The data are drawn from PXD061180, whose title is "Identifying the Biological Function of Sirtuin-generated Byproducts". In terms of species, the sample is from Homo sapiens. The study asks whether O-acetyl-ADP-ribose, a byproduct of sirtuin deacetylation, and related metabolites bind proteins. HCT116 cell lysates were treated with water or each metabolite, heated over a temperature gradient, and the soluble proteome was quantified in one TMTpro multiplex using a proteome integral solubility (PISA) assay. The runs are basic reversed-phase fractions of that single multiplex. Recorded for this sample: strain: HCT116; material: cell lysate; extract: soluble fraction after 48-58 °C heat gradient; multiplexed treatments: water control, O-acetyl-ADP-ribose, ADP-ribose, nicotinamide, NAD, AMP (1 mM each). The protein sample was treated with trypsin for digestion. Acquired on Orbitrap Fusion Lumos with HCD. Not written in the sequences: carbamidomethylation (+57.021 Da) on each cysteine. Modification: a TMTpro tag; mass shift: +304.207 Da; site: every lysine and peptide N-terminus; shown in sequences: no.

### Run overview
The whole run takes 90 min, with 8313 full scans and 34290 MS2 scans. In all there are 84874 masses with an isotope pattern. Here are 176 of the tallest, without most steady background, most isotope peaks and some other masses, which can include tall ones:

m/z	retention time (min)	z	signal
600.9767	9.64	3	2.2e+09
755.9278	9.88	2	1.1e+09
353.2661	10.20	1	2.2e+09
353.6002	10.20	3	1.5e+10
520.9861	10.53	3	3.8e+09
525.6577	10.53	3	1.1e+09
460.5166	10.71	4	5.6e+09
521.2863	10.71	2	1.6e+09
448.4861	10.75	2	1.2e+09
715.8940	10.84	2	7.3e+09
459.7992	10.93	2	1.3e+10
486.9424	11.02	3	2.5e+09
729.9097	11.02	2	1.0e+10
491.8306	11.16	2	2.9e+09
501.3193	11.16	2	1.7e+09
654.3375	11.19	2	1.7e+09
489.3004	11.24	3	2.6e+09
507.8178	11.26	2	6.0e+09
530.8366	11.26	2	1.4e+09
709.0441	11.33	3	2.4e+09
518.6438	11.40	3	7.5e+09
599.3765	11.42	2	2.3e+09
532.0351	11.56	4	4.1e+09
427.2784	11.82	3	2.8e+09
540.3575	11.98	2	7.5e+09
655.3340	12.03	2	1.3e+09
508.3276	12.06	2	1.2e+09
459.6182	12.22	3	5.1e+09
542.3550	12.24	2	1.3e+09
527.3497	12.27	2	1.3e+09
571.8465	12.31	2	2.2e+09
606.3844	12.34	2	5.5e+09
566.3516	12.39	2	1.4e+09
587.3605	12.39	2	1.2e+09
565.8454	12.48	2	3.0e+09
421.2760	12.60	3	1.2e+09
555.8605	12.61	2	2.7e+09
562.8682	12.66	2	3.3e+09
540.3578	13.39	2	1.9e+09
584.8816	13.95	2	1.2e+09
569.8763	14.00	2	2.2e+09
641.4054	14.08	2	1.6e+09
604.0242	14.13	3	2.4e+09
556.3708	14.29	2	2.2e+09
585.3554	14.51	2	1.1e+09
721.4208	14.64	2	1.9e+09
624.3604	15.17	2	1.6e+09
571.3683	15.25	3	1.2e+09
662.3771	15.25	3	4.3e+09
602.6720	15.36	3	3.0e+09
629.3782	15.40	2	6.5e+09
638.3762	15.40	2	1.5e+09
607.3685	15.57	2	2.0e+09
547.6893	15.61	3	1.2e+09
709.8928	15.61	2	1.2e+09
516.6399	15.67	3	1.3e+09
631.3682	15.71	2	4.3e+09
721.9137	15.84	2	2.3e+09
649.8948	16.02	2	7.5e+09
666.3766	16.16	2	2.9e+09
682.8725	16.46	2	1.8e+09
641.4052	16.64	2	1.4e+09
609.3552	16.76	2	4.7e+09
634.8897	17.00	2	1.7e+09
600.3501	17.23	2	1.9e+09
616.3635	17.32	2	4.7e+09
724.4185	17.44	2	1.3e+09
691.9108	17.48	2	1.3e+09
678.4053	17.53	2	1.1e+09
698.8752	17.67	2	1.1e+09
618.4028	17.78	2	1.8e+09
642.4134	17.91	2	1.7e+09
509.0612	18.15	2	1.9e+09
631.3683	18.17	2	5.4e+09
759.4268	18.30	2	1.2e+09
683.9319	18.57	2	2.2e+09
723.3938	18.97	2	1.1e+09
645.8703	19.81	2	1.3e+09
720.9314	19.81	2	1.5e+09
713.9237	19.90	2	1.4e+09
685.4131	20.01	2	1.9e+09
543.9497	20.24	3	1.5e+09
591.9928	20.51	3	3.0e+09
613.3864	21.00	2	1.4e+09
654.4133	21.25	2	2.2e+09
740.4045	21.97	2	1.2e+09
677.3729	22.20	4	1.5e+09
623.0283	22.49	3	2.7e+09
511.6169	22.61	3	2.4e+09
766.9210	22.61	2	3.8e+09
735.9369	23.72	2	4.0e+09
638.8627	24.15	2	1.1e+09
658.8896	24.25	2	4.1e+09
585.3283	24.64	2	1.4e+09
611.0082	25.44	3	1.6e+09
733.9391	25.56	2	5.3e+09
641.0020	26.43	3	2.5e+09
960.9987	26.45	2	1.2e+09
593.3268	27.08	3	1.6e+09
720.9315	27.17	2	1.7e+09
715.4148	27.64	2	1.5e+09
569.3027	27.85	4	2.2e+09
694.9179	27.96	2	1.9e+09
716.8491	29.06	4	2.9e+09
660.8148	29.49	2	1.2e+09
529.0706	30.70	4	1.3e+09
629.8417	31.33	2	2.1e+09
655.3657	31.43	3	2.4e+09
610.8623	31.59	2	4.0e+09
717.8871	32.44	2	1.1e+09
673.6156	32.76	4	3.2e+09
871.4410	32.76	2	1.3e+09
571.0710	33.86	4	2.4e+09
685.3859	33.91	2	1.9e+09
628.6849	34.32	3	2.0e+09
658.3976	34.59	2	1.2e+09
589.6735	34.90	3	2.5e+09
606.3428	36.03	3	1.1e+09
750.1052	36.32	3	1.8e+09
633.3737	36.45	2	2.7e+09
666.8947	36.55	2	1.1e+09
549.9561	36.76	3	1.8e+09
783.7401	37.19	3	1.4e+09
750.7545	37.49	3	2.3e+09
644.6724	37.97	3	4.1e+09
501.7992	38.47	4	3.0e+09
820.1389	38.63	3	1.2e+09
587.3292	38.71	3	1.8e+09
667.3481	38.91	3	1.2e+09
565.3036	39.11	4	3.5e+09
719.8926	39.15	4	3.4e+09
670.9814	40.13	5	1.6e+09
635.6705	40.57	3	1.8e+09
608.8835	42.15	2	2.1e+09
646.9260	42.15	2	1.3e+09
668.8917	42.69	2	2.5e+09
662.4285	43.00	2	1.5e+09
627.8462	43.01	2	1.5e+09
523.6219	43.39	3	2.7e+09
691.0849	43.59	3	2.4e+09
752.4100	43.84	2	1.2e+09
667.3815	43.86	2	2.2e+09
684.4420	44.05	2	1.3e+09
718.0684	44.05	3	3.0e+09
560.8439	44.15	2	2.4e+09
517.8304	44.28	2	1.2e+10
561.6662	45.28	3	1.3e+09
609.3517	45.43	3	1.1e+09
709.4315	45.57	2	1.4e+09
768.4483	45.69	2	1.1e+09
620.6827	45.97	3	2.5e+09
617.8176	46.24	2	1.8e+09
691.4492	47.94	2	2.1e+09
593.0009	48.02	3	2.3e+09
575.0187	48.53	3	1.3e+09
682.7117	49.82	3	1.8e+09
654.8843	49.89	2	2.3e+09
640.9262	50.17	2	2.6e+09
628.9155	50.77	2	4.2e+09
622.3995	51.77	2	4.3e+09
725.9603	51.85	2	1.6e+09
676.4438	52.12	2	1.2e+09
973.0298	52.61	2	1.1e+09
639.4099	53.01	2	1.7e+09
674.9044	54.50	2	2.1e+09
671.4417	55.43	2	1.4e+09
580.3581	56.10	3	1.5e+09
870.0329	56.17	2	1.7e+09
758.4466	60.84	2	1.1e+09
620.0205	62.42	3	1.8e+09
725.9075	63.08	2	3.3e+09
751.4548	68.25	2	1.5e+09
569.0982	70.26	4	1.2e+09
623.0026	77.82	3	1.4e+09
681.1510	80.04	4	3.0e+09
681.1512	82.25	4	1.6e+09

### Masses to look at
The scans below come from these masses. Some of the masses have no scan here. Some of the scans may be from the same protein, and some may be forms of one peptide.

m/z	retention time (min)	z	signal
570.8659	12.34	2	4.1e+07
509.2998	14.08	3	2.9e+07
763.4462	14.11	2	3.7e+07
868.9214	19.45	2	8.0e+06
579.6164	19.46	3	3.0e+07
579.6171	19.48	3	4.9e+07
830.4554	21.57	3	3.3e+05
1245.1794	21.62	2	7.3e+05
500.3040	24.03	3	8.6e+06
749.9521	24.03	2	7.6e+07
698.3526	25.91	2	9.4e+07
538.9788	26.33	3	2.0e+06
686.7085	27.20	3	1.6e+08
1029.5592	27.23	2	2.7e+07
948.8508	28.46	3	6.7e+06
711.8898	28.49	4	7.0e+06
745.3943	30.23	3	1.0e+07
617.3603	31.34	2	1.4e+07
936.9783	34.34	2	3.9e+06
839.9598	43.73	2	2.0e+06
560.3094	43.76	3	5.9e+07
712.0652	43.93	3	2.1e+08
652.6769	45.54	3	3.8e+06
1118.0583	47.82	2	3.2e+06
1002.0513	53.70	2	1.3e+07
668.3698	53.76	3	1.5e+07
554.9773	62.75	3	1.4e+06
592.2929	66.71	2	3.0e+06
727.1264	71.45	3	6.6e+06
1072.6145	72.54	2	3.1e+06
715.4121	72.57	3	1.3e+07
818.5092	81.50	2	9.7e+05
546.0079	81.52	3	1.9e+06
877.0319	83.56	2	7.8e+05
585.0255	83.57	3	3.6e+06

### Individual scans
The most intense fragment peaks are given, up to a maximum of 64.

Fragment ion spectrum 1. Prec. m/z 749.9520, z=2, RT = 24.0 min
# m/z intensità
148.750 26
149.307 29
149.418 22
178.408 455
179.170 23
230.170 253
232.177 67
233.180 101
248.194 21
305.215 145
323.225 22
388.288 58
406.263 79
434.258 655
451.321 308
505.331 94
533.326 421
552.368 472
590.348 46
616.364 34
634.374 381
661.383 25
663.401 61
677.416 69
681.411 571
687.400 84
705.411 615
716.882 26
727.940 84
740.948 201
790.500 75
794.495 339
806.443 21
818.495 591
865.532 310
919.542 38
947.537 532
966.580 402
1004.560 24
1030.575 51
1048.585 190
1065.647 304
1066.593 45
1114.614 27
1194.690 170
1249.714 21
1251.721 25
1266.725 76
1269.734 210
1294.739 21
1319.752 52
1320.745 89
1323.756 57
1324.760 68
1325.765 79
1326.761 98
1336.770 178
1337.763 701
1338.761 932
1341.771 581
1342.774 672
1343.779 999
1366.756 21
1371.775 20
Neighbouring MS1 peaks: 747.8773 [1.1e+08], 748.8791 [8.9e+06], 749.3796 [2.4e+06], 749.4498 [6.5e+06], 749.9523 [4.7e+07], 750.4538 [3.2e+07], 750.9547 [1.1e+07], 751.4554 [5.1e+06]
Interpreted peaks:
451.321  y1 +K
552.368  y2 +T
681.411  y3 +E
794.495  y4 +I
865.532  y5 +A
966.580  y6 +T
1065.647  y7 +V
434.258  b1 +E
533.326  b2 +V
634.374  b3 +T
705.411  b4 +A
818.495  b5 +I
947.537  b6 +E
1048.585  b7 +T
663.401  y3-H2O
616.364  b3-H2O
687.400  b4-H2O
1030.575  b7-H2O
406.263  a1
505.331  a2
677.416  a4
790.500  a5
919.542  a6
740.948  prec-H2O^2
305.215  cleaved tag
Top candidate: EVTAIETK
Chance of being right: 0.99
From: Structural maintenance of chromosomes protein 1A (SMC1A, Q14683)

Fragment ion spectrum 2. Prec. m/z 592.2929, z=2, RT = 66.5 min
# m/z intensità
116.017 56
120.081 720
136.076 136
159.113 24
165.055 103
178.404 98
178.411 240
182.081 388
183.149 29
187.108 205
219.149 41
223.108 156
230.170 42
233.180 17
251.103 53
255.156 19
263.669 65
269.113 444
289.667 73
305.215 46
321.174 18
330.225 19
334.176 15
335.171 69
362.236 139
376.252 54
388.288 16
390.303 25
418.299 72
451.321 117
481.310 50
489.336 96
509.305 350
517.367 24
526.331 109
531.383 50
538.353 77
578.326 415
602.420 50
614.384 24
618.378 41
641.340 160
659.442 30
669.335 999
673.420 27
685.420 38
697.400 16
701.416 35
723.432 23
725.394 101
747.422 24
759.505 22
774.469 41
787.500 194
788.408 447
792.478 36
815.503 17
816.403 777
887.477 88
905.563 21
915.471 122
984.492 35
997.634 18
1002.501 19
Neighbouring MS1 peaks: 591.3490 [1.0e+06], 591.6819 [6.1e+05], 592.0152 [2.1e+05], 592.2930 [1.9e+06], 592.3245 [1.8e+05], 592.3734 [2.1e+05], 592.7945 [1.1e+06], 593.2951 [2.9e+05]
Interpreted peaks:
182.081  y1 +Y
269.113  y2 +S
362.236  b1 +G
509.305  b2 +F
669.335  b3 +C
816.403  b4 +F
915.471  b5 +V
1002.501  b6 +S
251.103  y2-H2O
984.492  b6-H2O
481.310  a2
641.340  a3
788.408  a4
887.477  a5
159.113  int(VS-CO)
187.108  int(VS)
334.176  int(FVS)
120.081  imm. F
136.076  imm. Y
305.215  cleaved tag
Top candidate: GFCFVSY
Chance of being right: 0.99
From: Aminopeptidase B (RNPEP, Q9H4A4)

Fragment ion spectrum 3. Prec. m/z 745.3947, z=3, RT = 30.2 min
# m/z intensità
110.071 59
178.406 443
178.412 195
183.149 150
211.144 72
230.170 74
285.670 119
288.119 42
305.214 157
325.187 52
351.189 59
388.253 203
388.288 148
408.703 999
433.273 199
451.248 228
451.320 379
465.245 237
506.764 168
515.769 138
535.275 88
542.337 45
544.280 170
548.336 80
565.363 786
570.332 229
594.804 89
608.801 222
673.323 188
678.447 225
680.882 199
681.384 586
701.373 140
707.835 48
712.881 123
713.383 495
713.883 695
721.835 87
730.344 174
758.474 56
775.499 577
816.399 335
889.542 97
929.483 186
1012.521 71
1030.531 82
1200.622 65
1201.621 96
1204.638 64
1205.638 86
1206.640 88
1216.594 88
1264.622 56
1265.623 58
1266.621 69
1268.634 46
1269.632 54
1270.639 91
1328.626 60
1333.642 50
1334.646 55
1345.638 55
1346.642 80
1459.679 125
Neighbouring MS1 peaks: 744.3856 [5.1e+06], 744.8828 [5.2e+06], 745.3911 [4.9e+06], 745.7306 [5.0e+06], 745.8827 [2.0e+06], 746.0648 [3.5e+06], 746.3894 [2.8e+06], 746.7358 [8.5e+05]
Interpreted peaks:
451.320  y1 +K
565.363  y2 +N
678.447  y3 +L
775.499  y4 +P
388.253  y4^2
889.542  y5 +N
433.273  b1 +Q
570.332  b2 +H
285.670  b2^2
701.373  b3 +M
351.189  b3^2
816.399  b4 +D
408.703  b4^2
929.483  b5 +I
465.245  b5^2
1030.531  b6 +T
515.769  b6^2
544.280  b7^2 +G
1216.594  b8 +E
608.801  b8^2
1345.638  b9 +E
673.323  b9^2
1459.679  b10 +N
730.344  b10^2
548.336  y2-NH3
758.474  y4-NH3
1012.521  b6-H2O
506.764  b6-H2O^2
535.275  b7-H2O^2
721.835  b10-NH3^2
542.337  a2
183.149  int(PL-CO)
211.144  int(PL)
288.119  int(TGE)
325.187  int(NPL)
110.071  imm. H
305.214  cleaved tag
1346.642  b9 M+1
Top candidate: QHMDITGEENPLNK
Chance of being right: 0.99
From: Aminopeptidase B (RNPEP, Q9H4A4)

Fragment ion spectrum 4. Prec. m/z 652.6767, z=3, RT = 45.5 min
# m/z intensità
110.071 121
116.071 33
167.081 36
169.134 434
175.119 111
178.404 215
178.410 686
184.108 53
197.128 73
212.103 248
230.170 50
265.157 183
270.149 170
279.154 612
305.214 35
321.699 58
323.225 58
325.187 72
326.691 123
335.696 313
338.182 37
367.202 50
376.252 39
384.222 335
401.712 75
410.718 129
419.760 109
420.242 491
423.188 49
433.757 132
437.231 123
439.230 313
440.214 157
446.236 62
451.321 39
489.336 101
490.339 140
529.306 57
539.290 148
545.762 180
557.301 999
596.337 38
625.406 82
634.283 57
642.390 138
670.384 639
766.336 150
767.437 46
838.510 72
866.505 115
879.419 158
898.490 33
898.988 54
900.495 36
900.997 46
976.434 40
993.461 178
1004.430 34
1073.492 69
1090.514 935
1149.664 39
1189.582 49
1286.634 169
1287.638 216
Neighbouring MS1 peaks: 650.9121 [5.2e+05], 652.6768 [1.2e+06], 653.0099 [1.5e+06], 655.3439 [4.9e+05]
Interpreted peaks:
175.119  y1 +R
338.182  y2 +Y
439.230  y3 +T
766.336  y6 +DPD
879.419  y7 +L
440.214  y7^2
993.461  y8 +N
1090.514  y9 +P
545.762  y9^2
1189.582  y10 +V
1286.634  y11 +P
420.242  b1 +N(deam)
557.301  b2 +H
279.154  b2^2
670.384  b3 +L
335.696  b3^2
767.437  b4 +P
384.222  b4^2
866.505  b5 +V
433.757  b5^2
634.283  y5-NH3
976.434  y8-NH3
1073.492  y9-NH3
539.290  b2-H2O
270.149  b2-H2O^2
326.691  b3-H2O^2
529.306  a2
642.390  a3
838.510  a5
169.134  int(PV-CO)
184.108  int(PN-CO)
197.128  int(PV)
212.103  int(PN)
325.187  int(PNL)
110.071  imm. H
305.214  cleaved tag
1287.638  y11 M+1
Top candidate: N(deam)HLPVPNLDPDTYR
Chance of being right: 0.99
From: Sulfite oxidase, mitochondrial (SUOX, P51687)

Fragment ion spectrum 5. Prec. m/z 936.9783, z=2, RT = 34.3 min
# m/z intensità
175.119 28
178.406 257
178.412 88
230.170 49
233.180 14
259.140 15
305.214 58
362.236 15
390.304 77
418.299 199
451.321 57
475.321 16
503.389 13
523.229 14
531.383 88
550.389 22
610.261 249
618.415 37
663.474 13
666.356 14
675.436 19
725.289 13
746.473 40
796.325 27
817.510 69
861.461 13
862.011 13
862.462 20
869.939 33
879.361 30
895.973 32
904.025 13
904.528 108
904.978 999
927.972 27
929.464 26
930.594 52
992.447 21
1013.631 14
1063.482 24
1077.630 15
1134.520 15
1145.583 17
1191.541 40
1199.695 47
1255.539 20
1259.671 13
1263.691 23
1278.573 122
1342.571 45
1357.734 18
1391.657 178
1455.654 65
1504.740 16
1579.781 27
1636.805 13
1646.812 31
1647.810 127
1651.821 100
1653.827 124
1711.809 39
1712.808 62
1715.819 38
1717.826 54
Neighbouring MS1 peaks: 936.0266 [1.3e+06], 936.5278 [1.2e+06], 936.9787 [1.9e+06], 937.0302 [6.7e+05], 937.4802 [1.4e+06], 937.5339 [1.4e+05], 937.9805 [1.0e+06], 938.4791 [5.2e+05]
Interpreted peaks:
175.119  y1 +R
523.229  y4 +SCT
610.261  y5 +S
725.289  y6 +D
796.325  y7 +A
1255.539  y12
1342.571  y13 +S
1455.654  y14 +I
418.299  b1 +I
531.383  b2 +I
618.415  b3 +S
675.436  b4 +G
746.473  b5 +A
817.510  b6 +A
930.594  b7 +L
1077.630  b8 +M(ox)
1263.691  b10 +AD
259.140  y2-NH3
879.361  y8-CH4SO
992.447  y9-CH4SO
1063.482  y10-CH4SO
1134.520  y11-CH4SO
1191.541  y12-CH4SO
1278.573  y13-CH4SO
1391.657  y14-CH4SO
1013.631  b8-CH4SO
1199.695  b10-CH4SO
1579.781  b13-H2O
390.304  a1
503.389  a2
904.978  prec-CH4SO^2
927.972  prec-H2O^2
305.214  cleaved tag
Top candidate: IISGAALM(ox)ADSSCTR
Chance of being right: 0.99
From: Catenin alpha-1 (CTNNA1, P35221) (or a close relative)

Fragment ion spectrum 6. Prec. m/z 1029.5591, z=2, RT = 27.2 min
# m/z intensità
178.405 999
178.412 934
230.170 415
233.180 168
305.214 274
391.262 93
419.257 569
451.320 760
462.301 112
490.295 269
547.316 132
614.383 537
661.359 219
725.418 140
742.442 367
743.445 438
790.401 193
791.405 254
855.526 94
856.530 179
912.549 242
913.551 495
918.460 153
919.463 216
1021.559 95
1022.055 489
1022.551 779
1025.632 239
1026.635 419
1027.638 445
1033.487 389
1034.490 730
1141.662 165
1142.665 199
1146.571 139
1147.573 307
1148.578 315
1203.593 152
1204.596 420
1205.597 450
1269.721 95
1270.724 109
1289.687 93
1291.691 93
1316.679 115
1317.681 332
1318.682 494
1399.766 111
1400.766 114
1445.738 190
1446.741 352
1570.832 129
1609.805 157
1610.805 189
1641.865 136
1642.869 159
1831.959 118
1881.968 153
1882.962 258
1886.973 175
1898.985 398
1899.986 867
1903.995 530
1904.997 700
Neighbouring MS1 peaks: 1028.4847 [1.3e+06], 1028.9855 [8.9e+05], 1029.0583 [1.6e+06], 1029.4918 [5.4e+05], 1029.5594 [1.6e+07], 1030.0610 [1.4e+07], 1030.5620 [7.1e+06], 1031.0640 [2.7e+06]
Interpreted peaks:
451.320  y1 +K
614.383  y2 +Y
742.442  y3 +Q
855.526  y4 +I
912.549  y5 +G
1025.632  y6 +L
419.257  b1 +N
490.295  b2 +A
547.316  b3 +G
661.359  b4 +N
790.401  b5 +E
918.460  b6 +Q
1033.487  b7 +D
1146.571  b8 +L
1203.593  b9 +G
1316.679  b10 +I
725.418  y3-NH3
391.262  a1
462.301  a2
305.214  cleaved tag
Top candidate: NAGNEQDLGIQYK
Chance of being right: 0.99
From: Catenin alpha-1 (CTNNA1, P35221)

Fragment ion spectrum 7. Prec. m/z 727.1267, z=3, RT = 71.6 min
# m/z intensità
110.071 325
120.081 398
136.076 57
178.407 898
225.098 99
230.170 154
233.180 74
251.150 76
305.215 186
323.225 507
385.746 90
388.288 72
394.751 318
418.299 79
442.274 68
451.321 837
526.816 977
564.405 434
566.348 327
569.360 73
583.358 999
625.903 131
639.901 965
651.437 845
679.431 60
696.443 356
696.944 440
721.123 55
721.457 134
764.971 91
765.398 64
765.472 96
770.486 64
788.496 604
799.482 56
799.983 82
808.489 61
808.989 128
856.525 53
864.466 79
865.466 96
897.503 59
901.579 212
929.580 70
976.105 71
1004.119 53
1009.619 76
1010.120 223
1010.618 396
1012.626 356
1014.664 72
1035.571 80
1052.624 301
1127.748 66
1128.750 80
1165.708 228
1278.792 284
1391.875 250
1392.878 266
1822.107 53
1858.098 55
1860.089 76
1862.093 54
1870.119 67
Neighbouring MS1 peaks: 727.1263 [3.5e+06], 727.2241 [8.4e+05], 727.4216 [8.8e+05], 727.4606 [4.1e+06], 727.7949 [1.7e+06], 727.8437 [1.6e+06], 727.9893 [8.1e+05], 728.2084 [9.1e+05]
Interpreted peaks:
451.321  y1 +K
651.437  y3 +IS
788.496  y4 +H
394.751  y4^2
901.579  y5 +L
1014.664  y6 +I
1127.748  y7 +I
1052.624  b4
526.816  b4^2
1165.708  b5 +I
583.358  b5^2
1278.792  b6 +I
639.901  b6^2
1391.875  b7 +L
696.443  b7^2
764.971  b8^2 +H
770.486  y4-H2O
385.746  y4-H2O^2
721.123  prec-H2O^3
721.457  prec-NH3^3
251.150  int(LH)
110.071  imm. H
305.215  cleaved tag
696.944  b7^2 M+1
765.472  b8^2 M+1
1128.750  y7 M+1
1392.878  b7 M+1
Top candidate: KEGEIILHISK
Chance of being right: 0.75

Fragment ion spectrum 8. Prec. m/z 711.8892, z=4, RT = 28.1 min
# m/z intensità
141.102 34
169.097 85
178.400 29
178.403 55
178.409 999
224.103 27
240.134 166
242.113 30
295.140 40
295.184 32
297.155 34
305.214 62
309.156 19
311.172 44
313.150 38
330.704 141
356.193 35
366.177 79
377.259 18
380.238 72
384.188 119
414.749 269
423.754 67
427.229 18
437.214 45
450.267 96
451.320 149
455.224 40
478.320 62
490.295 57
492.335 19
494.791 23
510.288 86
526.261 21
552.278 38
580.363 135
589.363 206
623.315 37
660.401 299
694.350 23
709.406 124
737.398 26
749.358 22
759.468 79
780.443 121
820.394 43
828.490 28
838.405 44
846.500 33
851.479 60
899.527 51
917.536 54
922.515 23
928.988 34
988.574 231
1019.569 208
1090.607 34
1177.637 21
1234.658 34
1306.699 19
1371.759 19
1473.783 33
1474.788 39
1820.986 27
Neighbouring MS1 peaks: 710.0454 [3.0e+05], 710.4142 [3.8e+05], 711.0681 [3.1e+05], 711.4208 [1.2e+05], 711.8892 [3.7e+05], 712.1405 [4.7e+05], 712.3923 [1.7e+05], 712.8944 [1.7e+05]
Interpreted peaks:
451.320  y1 +K
580.363  y2 +E
709.406  y3 +E
780.443  y4 +A
851.479  y5 +A
922.515  y6 +A
1019.569  y7 +P
510.288  y7^2
1090.607  y8 +A
1177.637  y9 +S
1234.658  y10 +G
1473.783  y13 +PAA
737.398  y13^2
928.988  y18^2
490.295  b3 +GGA
589.363  b4 +V
660.401  b5 +A
759.468  b6 +V
846.500  b7 +S
917.536  b8 +A
988.574  b9 +A
1371.759  b14
828.490  b7-H2O
899.527  b8-H2O
141.102  int(AP-CO)
169.097  int(AP)
224.103  int(PGS-H2O)
240.134  int(AAP)
242.113  int(PGS)
297.155  int(AAPG)
311.172  int(AAPA)
313.150  int(APGS)
384.188  int(PGSAA)
455.224  int(PAAGSA)
305.214  cleaved tag
1474.788  y13 M+1
Top candidate: GGAVAVSAAPGSAAPAAGSAPAAAEEK
Chance of being right: 0.99
From: Large ribosomal subunit protein P2 (RPLP2, P05387)

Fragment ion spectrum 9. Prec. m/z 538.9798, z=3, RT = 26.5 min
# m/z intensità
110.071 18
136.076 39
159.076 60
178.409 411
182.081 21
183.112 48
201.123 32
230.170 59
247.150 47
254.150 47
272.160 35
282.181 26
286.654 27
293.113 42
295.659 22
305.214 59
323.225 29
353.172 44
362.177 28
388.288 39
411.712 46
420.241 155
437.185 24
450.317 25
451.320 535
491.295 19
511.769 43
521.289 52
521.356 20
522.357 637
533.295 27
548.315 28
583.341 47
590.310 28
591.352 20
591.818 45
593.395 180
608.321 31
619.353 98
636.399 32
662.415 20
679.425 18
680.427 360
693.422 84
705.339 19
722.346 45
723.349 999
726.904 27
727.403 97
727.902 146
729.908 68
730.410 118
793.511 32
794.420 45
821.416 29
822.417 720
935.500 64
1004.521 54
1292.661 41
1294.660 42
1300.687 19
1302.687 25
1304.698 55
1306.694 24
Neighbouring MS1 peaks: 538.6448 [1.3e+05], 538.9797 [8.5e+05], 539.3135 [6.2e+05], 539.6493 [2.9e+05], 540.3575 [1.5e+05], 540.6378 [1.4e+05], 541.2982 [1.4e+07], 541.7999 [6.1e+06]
Interpreted peaks:
451.320  y1 +K
522.357  y2 +A
593.395  y3 +A
680.427  y4 +S
793.511  y5 +I
420.241  b1 +N(deam)
521.289  b2 +T
608.321  b3 +S
723.349  b4 +D
822.417  b5 +V
935.500  b6 +I
662.415  y4-H2O
590.310  b3-H2O
705.339  b4-H2O
1004.521  b7-H2O
794.420  a5
159.076  int(SA)
183.112  int(IS-H2O)
201.123  int(IS)
254.150  int(ISA-H2O)
272.160  int(ISA)
305.214  cleaved tag
Top candidate: N(deam)TSDVISAAK
Chance of being right: 0.99
From: Catenin alpha-1 (CTNNA1, P35221)

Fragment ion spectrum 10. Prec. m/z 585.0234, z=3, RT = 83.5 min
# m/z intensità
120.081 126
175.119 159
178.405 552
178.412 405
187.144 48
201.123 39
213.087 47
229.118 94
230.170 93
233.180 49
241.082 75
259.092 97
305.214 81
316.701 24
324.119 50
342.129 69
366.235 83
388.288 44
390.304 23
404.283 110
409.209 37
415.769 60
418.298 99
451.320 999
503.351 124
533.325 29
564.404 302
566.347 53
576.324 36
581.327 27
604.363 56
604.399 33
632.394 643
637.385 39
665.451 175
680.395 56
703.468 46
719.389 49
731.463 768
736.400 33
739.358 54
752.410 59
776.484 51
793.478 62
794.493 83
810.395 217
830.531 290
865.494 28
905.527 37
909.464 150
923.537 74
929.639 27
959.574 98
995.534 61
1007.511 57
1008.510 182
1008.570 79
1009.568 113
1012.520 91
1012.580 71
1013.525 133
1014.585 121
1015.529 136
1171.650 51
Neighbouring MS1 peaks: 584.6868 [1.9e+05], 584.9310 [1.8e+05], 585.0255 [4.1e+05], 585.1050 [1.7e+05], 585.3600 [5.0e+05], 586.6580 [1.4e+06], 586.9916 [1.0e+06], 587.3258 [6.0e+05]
Interpreted peaks:
451.320  y1 +K
564.404  y2 +I
665.451  y3 +T
794.493  y4 +E
923.537  y5 +E
404.283  b1 +V
503.351  b2 +V
632.394  b3 +E
731.463  b4 +V
830.531  b5 +V
959.574  b6 +E
776.484  y4-H2O
905.527  y5-H2O
1171.650  b8-H2O
604.399  a3
703.468  a4
201.123  int(VE-CO)
229.118  int(VE)
241.082  int(EE-H2O)
259.092  int(EE)
305.214  cleaved tag
Top candidate: VVEVVEETIK
Chance of being right: 0.99
From: Threonylcarbamoyladenosine tRNA methylthiotransferase (CDKAL1, Q5VV42)

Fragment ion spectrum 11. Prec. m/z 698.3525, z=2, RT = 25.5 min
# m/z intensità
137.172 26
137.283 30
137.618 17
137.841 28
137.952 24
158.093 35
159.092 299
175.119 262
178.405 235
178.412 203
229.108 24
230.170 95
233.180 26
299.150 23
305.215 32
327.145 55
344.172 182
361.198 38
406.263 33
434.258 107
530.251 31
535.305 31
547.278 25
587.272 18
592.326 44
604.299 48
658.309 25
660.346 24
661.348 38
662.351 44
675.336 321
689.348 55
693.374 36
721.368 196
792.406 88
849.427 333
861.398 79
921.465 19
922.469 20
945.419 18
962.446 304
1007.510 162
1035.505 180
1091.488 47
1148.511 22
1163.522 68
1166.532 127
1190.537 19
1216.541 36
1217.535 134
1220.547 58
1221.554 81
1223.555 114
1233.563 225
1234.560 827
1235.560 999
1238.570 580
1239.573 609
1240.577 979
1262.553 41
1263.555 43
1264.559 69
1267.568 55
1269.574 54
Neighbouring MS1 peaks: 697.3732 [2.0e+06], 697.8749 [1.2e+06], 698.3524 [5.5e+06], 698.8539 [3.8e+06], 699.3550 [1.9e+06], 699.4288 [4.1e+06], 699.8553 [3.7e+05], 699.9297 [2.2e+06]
Interpreted peaks:
175.119  y1 +R
361.198  y2 +W
547.278  y3 +W
604.299  y4 +G
675.336  y5 +A
861.398  y7 +GE
962.446  y8 +T
434.258  b1 +E
535.305  b2 +T
592.326  b3 +G
721.368  b4 +E
792.406  b5 +A
849.427  b6 +G
1035.505  b7 +W
158.093  y1-NH3
344.172  y2-NH3
530.251  y3-NH3
587.272  y4-NH3
658.309  y5-NH3
945.419  y8-NH3
406.263  a1
693.374  a4
1007.510  a7
689.348  prec-H2O^2
159.092  imm. W
305.215  cleaved tag
Top candidate: ETGEAGWWR
Chance of being right: 0.99
From: CD2-associated protein (CD2AP, Q9Y5K6)

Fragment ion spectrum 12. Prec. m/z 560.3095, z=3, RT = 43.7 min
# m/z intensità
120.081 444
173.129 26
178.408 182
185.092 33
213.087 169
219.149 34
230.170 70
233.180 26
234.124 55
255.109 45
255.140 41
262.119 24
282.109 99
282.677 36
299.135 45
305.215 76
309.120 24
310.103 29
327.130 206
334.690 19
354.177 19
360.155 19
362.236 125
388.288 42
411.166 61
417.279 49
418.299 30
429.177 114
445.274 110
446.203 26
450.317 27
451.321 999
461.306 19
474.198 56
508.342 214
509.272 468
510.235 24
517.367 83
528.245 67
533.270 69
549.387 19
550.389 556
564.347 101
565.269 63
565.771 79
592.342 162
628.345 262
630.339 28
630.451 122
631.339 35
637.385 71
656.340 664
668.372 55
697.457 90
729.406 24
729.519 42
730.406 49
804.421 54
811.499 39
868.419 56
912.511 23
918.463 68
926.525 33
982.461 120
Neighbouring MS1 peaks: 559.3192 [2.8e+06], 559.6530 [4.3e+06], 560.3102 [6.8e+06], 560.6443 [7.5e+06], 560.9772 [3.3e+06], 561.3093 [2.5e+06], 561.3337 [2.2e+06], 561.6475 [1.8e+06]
Interpreted peaks:
451.321  y1 +K
550.389  y2 +V
697.457  y3 +F
811.499  y4 +N
926.525  y5 +D
362.236  b1 +G
509.272  b2 +M(ox)
656.340  b3 +F
868.419  b5 +PD
982.461  b6 +N
445.274  b2-CH4SO
592.342  b3-CH4SO
804.421  b5-CH4SO
918.463  b6-CH4SO
628.345  a3
185.092  int(PD-CO)
213.087  int(PD)
234.124  int(NF-CO)
262.119  int(NF)
327.130  int(PDN)
360.155  int(FPD)
474.198  int(FPDN)
120.081  imm. F
305.215  cleaved tag
Top candidate: GM(ox)FPDNFVK
Chance of being right: 0.99
From: CD2-associated protein (CD2AP, Q9Y5K6)

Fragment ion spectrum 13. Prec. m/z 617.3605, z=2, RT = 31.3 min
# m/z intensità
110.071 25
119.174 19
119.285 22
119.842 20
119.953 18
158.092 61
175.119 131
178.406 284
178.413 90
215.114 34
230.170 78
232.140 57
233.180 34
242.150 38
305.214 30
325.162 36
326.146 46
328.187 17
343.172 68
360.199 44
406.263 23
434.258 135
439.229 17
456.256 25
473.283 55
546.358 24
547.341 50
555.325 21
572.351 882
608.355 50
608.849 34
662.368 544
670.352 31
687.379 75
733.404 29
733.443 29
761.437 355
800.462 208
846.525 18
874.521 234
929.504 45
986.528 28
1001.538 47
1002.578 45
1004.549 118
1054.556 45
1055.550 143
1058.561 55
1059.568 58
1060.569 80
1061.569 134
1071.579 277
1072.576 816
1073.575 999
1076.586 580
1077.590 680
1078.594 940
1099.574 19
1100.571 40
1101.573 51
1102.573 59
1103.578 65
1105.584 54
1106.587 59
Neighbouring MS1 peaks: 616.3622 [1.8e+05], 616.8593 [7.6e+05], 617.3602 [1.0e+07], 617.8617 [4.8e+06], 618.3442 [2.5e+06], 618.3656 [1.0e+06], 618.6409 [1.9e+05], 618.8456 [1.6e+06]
Interpreted peaks:
175.119  y1 +R
232.140  y2 +G
360.199  y3 +Q
473.283  y4 +L
572.351  y5 +V
687.379  y6 +D
800.462  y7 +L
434.258  b1 +E
547.341  b2 +L
662.368  b3 +D
761.437  b4 +V
874.521  b5 +L
1002.578  b6 +Q
158.092  y1-NH3
215.114  y2-NH3
343.172  y3-NH3
456.256  y4-NH3
555.325  y5-NH3
670.352  y6-NH3
406.263  a1
733.443  a4
846.525  a5
608.355  prec-H2O^2
608.849  prec-NH3^2
328.187  int(LDV)
305.214  cleaved tag
Top candidate: ELDVLQGR
Chance of being right: 0.99
From: Neuronal pentraxin receptor (NPTXR, O95502)

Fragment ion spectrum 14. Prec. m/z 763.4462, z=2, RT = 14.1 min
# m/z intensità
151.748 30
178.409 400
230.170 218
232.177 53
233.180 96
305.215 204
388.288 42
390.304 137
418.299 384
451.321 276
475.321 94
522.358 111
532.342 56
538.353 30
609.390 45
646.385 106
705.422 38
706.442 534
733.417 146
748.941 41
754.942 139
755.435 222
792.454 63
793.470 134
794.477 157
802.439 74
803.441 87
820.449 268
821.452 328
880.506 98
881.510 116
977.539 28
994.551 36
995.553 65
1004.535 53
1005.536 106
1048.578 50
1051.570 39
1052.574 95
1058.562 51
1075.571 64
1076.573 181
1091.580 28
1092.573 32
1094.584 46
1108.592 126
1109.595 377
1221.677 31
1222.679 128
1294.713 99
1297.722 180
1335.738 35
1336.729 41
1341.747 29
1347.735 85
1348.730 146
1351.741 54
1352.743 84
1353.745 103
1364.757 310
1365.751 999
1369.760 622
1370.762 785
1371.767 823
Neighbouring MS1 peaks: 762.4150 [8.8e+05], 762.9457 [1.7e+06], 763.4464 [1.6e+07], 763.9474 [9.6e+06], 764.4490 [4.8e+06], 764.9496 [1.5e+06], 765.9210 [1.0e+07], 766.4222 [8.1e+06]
Interpreted peaks:
451.321  y1 +K
522.358  y2 +A
609.390  y3 +S
706.442  y4 +P
793.470  y5 +S
880.506  y6 +S
994.551  y7 +N
1051.570  y8 +G
1108.592  y9 +G
418.299  b1 +L
475.321  b2 +G
532.342  b3 +G
646.385  b4 +N
733.417  b5 +S
820.449  b6 +S
1004.535  b8 +PS
1075.571  b9 +A
802.439  b6-H2O
390.304  a1
705.422  a5
792.454  a6
305.215  cleaved tag
Top candidate: LGGNSSPSAK
Chance of being right: 0.99
From: Large ribosomal subunit protein P2 (RPLP2, P05387)

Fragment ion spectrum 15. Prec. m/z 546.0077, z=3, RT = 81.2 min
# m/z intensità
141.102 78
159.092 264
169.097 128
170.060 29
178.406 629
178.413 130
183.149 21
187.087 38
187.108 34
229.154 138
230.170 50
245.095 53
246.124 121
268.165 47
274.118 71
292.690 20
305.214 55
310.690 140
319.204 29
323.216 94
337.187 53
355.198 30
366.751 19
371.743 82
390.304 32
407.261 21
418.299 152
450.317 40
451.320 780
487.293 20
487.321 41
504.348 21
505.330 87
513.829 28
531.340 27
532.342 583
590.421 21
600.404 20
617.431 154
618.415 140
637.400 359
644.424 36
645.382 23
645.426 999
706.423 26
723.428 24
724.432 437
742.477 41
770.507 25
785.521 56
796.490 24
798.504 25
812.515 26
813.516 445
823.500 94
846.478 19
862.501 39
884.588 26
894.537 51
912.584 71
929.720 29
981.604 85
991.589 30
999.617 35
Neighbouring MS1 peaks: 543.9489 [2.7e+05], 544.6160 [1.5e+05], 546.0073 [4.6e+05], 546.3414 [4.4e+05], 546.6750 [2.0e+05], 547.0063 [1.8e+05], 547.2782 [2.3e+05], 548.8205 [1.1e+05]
Interpreted peaks:
451.320  y1 +K
637.400  y2 +W
319.204  y2^2
724.432  y3 +S
823.500  y4 +V
894.537  y5 +A
991.589  y6 +P
418.299  b1 +L
532.342  b2 +N
645.426  b3 +L
742.477  b4 +P
813.516  b5 +A
912.584  b6 +V
999.617  b7 +S
310.690  y2-NH3^2
706.423  y3-H2O
487.293  y6-H2O^2
796.490  b5-NH3
981.604  b7-H2O
390.304  a1
504.348  a2
617.431  a3
785.521  a5
884.588  a6
141.102  int(PA-CO)
169.097  int(PA)
187.108  int(VS)
246.124  int(SW-CO)
268.165  int(PAV)
274.118  int(SW)
355.198  int(PAVS)
159.092  imm. W
305.214  cleaved tag
Top candidate: LNLPAVSWK
Chance of being right: 0.99
From: Catenin alpha-1 (CTNNA1, P35221)

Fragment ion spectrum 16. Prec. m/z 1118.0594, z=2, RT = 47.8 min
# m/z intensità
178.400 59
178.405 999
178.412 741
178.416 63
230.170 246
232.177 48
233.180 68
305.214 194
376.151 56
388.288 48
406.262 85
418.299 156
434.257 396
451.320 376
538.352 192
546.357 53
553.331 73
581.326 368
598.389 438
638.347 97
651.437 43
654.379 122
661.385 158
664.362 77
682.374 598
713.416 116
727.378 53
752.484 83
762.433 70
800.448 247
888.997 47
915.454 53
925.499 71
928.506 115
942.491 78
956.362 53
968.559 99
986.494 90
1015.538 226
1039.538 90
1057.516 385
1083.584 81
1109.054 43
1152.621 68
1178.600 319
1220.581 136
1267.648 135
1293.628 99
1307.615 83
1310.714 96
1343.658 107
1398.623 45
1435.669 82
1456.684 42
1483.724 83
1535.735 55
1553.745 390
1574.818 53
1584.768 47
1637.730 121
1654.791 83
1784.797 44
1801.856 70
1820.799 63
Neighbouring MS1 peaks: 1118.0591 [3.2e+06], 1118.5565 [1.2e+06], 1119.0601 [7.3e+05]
Interpreted peaks:
451.320  y1 +K
598.389  y2 +F
713.416  y3 +D
800.448  y4 +S
928.506  y5 +Q
1015.538  y6 +S
1178.600  y7 +Y
1293.628  y8 +D
1456.684  y9 +Y
1553.745  y10 +P
1654.791  y11 +T
1801.856  y12 +F
434.257  b1 +E
581.326  b2 +F
682.374  b3 +T
942.491  b5 +PY
1057.516  b6 +D
1220.581  b7 +Y
1307.615  b8 +S
1435.669  b9 +Q
1637.730  b11 +SD
1784.797  b12 +F
1535.735  y10-H2O
664.362  b3-H2O
406.262  a1
553.331  a2
654.379  a3
1109.054  prec-H2O^2
376.151  int(PYD)
305.214  cleaved tag
Top candidate: EFTPYDYSQSDFK
Chance of being right: 0.99
From: Exosome complex component 10 (EXOSC10, Q01780)
Probably mixed in: LQDTYNLDTDTISK, charge 2, m/z 1118.11; its peaks: y2 538.352, b2 546.357, y3 651.437, b3 661.385, y4 752.484, b4 762.433, b5 925.499, y6 968.559, b6 1039.538, y7 1083.584, b7 1152.621, b8 1267.648, y9 1310.714, b10 1483.724, y11 1574.818, b11 1584.768

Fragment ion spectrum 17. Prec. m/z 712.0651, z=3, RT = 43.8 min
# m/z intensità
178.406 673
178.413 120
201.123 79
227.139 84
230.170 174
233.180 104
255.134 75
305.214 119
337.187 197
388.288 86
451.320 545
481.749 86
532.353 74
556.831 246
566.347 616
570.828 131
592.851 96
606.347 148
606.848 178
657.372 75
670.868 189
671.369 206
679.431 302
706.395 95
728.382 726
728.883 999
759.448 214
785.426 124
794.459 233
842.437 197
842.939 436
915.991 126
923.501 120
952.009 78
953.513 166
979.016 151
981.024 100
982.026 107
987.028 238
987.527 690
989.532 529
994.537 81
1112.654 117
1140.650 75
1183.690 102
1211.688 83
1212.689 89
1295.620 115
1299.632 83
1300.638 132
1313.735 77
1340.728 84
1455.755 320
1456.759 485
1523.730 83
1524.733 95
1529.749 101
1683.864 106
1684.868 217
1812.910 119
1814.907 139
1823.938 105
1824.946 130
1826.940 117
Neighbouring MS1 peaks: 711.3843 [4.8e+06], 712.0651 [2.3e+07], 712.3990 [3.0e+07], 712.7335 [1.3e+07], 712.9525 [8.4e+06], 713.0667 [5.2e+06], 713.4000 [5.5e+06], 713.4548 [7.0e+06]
Interpreted peaks: no assignments
Top candidate: not identified

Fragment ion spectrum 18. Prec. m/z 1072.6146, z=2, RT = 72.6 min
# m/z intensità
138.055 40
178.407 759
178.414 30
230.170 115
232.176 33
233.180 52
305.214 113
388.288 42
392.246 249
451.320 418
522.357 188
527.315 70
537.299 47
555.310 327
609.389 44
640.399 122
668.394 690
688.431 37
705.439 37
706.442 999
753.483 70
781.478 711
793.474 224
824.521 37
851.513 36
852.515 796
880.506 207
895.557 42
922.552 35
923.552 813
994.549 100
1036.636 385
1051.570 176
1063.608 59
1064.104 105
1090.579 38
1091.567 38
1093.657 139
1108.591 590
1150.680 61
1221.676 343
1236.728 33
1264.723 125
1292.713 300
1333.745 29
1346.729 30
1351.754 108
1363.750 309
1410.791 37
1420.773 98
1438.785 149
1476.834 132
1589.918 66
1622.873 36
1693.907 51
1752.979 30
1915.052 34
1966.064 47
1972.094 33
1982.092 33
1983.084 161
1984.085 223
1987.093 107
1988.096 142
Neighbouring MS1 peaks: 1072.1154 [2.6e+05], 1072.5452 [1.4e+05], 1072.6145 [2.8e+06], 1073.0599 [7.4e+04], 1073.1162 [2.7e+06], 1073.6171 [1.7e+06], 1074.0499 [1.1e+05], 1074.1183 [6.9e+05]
Relative to scan 14, the neutral mass is about 618.34 Da heavier. Recurring here: scan 14's y2, y3, y4, y5, y6, y7, y8 and y9. Shifted by that mass: that scan's b1 to 1036.636 (b7 here), b2 to 1093.657 (b8 here), b3 to 1150.680 (b9 here), b4 to 1264.723 (b10 here), b5 to 1351.754 (b11 here).
Interpreted peaks:
451.320  y1 +K
522.357  y2 +A
609.389  y3 +S
706.442  y4 +P
793.474  y5 +S
880.506  y6 +S
994.549  y7 +N
1051.570  y8 +G
1108.591  y9 +G
1221.676  y10 +L
1292.713  y11 +A
1363.750  y12 +A
1476.834  y13 +L
1589.918  y14 +L
1752.979  y15 +Y
392.246  b1 +S
555.310  b2 +Y
668.394  b3 +L
781.478  b4 +L
852.515  b5 +A
923.552  b6 +A
1036.636  b7 +L
1093.657  b8 +G
1150.680  b9 +G
1264.723  b10 +N
1351.754  b11 +S
1438.785  b12 +S
1622.873  b14 +PS
1693.907  b15 +A
688.431  y4-H2O
1090.579  y9-H2O
1091.567  y9-NH3
1346.729  y12-NH3
537.299  b2-H2O
1333.745  b11-H2O
1420.773  b12-H2O
527.315  a2
640.399  a3
753.483  a4
824.521  a5
895.557  a6
1236.728  a10
1410.791  a12
1063.608  prec-H2O^2
1064.104  prec-NH3^2
305.214  cleaved tag
Top candidate: SYLLAALGGNSSPSAK
Chance of being right: 0.99
From: Large ribosomal subunit protein P2 (RPLP2, P05387)

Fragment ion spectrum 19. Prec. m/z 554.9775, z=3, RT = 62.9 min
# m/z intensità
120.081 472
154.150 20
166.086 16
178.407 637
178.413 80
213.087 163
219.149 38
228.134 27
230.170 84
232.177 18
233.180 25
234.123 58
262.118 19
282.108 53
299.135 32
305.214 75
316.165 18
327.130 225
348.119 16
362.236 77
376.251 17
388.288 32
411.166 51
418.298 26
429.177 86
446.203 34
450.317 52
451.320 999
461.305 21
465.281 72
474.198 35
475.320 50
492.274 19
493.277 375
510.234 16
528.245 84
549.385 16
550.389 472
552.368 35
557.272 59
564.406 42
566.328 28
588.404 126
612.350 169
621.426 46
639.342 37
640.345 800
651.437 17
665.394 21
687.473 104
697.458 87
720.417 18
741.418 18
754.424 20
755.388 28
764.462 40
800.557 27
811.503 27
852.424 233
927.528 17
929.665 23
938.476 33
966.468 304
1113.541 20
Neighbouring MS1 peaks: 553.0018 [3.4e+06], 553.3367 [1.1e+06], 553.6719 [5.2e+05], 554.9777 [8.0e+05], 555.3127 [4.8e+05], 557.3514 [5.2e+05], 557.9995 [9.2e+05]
Compared with scan 12, the neutral mass is about 16.00 Da lighter. The peaks in common include scan 12's b1, y1, y2, y3 and y4. Shifted by that mass: that scan's b2 to 493.277, b3 to 640.345, b5 to 852.424, b6 to 966.468.
Interpreted peaks:
451.320  y1 +K
550.389  y2 +V
697.458  y3 +F
811.503  y4 +N
362.236  b1 +G
493.277  b2 +M
640.345  b3 +F
852.424  b5 +PD
966.468  b6 +N
1113.541  b7 +F
465.281  a2
612.350  a3
938.476  a6
213.087  int(PD)
234.123  int(NF-CO)
262.118  int(NF)
327.130  int(PDN)
474.198  int(FPDN)
120.081  imm. F
305.214  cleaved tag
Top candidate: GMFPDNFVK
Chance of being right: 0.99
From: CD2-associated protein (CD2AP, Q9Y5K6)

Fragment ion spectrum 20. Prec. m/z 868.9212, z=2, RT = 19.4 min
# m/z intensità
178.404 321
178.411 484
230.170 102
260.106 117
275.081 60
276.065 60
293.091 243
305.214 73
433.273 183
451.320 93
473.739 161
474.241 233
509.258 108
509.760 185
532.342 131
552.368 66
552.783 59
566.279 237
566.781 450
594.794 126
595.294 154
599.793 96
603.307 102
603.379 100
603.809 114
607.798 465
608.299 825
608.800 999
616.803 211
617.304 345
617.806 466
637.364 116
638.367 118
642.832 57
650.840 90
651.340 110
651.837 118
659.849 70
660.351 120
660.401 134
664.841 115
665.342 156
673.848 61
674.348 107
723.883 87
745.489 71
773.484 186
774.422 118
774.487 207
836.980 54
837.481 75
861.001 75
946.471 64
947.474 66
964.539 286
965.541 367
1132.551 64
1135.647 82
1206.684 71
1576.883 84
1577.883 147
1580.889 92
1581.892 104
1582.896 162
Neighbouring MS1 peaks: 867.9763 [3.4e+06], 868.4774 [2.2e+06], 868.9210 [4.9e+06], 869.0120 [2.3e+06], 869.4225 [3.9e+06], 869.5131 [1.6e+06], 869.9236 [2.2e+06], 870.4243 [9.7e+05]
Interpreted peaks:
293.091  y2 +CN
637.364  b3 +FNA
774.422  b4 +H
946.471  b6 +GD
473.739  b6^2
509.258  b7^2 +A
566.279  b8^2 +N
616.803  b9^2 +T
275.081  y2-H2O
276.065  y2-NH3
607.798  b9-H2O^2
474.241  int(TIVC)
305.214  cleaved tag
947.474  b6 M+1
Top candidate: FNAHGDANTIVCN
Chance of being right: 0.99
From: Galectin-1 (LGALS1, P09382)

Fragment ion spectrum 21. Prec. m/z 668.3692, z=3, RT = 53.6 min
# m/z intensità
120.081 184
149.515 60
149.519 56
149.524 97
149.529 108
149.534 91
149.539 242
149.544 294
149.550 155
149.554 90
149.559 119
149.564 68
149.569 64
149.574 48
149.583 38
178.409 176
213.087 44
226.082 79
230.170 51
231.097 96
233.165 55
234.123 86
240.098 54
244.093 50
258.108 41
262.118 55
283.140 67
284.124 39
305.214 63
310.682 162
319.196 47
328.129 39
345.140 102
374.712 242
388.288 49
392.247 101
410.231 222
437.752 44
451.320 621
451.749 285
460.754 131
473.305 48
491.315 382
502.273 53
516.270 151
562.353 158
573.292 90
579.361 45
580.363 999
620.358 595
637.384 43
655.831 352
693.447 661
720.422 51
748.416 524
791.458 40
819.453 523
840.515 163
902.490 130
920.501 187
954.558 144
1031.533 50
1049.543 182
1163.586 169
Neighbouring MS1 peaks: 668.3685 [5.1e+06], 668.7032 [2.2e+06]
Interpreted peaks:
451.320  y1 +K
580.363  y2 +E
693.447  y3 +L
840.515  y4 +F
954.558  y5 +N
392.247  b1 +S
491.315  b2 +V
620.358  b3 +E
748.416  b4 +Q
819.453  b5 +A
920.501  b6 +T
1049.543  b7 +E
1163.586  b8 +N
562.353  y2-H2O
473.305  b2-H2O
902.490  b6-H2O
1031.533  b7-H2O
720.422  a4
791.458  a5
213.087  int(TE-H2O)
226.082  int(EN-H2O)
231.097  int(TE)
234.123  int(NF-CO)
240.098  int(EQ-H2O)
244.093  int(EN)
258.108  int(EQ)
262.118  int(NF)
345.140  int(TEN)
120.081  imm. F
305.214  cleaved tag
Top candidate: SVEQATENFLEK
Chance of being right: 0.99
From: Catenin alpha-1 (CTNNA1, P35221)

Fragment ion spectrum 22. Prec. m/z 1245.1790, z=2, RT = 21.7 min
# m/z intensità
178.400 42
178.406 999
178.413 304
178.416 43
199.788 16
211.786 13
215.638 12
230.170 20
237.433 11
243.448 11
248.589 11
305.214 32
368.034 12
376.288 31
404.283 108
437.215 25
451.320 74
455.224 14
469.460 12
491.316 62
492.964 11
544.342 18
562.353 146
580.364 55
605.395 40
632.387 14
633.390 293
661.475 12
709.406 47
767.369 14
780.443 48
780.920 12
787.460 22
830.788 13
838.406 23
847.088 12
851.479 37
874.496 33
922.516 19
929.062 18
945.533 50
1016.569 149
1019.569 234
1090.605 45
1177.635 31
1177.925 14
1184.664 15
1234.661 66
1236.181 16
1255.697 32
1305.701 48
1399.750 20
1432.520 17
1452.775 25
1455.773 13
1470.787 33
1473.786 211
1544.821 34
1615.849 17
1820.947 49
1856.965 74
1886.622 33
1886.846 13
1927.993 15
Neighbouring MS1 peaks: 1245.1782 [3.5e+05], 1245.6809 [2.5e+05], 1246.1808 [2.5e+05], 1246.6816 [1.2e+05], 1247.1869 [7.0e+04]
Against scan 8, the neutral mass is about 355.18 Da lighter. The peaks in common include scan 8's y4, y5, y6, y7, y8, y9, y10 and y13. Moved by the same mass: scan 8's b6 to 404.283 (b1 here), b7 to 491.316 (b2 here), b8 to 562.353 (b3 here), b9 to 633.390 (b4 here), b14 to 1016.569 (b9 here).
Interpreted peaks:
451.320  y1 +K
580.364  y2 +E
709.406  y3 +E
780.443  y4 +A
851.479  y5 +A
922.516  y6 +A
1019.569  y7 +P
1090.605  y8 +A
1177.635  y9 +S
1234.661  y10 +G
1305.701  y11 +A
1473.786  y13 +PA
1544.821  y14 +A
1615.849  y15 +A
1856.965  y18 +PGS
1927.993  y19 +A
404.283  b1 +V
491.316  b2 +S
562.353  b3 +A
633.390  b4 +A
787.460  b6 +PG
874.496  b7 +S
945.533  b8 +A
1016.569  b9 +A
1184.664  b11 +PA
1255.697  b12 +A
1399.750  b14 +GS
1470.787  b15 +A
1455.773  y13-H2O
544.342  b3-H2O
1452.775  b15-H2O
376.288  a1
605.395  a4
1236.181  prec-H2O^2
455.224  int(PAAGSA)
305.214  cleaved tag
Top candidate: VSAAPGSAAPAAGSAPAAAEEK
Chance of being right: 0.99
From: Large ribosomal subunit protein P2 (RPLP2, P05387)

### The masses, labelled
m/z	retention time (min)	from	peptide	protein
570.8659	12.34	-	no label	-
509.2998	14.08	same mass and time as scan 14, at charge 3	LGGNSSPSAK	RPLP2
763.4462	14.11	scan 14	LGGNSSPSAK	RPLP2
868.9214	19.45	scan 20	FNAHGDANTIVCN	LGALS1
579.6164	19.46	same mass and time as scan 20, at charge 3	FNAHGDANTIVCN	LGALS1
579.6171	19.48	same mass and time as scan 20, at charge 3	FNAHGDANTIVCN	LGALS1
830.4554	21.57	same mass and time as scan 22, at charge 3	VSAAPGSAAPAAGSAPAAAEEK	RPLP2
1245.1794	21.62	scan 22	VSAAPGSAAPAAGSAPAAAEEK	RPLP2
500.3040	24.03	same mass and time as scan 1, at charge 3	EVTAIETK	SMC1A
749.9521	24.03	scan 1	EVTAIETK	SMC1A
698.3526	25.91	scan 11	ETGEAGWWR	CD2AP
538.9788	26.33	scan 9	N(deam)TSDVISAAK	CTNNA1
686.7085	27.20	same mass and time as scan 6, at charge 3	NAGNEQDLGIQYK	CTNNA1
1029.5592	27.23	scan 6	NAGNEQDLGIQYK	CTNNA1
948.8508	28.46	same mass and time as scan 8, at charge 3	GGAVAVSAAPGSAAPAAGSAPAAAEEK	RPLP2
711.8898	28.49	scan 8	GGAVAVSAAPGSAAPAAGSAPAAAEEK	RPLP2
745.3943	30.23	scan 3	QHMDITGEENPLNK	RNPEP
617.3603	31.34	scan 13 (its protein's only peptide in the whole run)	ELDVLQGR	NPTXR (rests on one peptide)
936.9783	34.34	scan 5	IISGAALM(ox)ADSSCTR	CTNNA1 (or a close relative)
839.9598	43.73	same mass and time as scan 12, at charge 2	GM(ox)FPDNFVK	CD2AP
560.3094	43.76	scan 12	GM(ox)FPDNFVK	CD2AP
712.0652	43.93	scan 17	no label	-
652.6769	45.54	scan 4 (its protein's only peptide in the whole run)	N(deam)HLPVPNLDPDTYR	SUOX (rests on one peptide)
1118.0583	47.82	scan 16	EFTPYDYSQSDFK	EXOSC10
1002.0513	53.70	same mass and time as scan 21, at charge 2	SVEQATENFLEK	CTNNA1
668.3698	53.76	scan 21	SVEQATENFLEK	CTNNA1
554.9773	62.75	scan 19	GMFPDNFVK	CD2AP
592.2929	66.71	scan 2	GFCFVSY	RNPEP
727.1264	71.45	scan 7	KEGEIILHISK (uncertain)	-
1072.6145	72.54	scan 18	SYLLAALGGNSSPSAK	RPLP2
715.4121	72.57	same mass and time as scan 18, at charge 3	SYLLAALGGNSSPSAK	RPLP2
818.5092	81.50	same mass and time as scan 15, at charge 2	LNLPAVSWK	CTNNA1
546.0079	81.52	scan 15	LNLPAVSWK	CTNNA1
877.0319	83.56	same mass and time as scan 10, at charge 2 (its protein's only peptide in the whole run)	VVEVVEETIK	CDKAL1 (rests on one peptide)
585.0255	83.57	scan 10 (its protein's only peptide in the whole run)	VVEVVEETIK	CDKAL1 (rests on one peptide)

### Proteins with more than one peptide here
- Scans 2 and 3: 2 peptides of Aminopeptidase B (RNPEP, Q9H4A4). These scans cover residues 381-394 and 417-423 of its 650 residues.
- Scans 5, 6, 9, 15 and 21: 5 peptides of Catenin alpha-1 (CTNNA1, P35221). These scans cover residues 64-75, 166-178, 312-326, 738-747 and 852-860 of its 906 residues. 1 of the peptides could also come from a close relative.
- Scans 8, 14, 18 and 22: 4 peptides of Large ribosomal subunit protein P2 (RPLP2, P05387). These scans cover residues 6-21 and 68-94 of its 115 residues.
- Scans 11, 12 and 19: 2 peptides of CD2-associated protein (CD2AP, Q9Y5K6). These scans cover residues 47-55 and 302-310 of its 639 residues.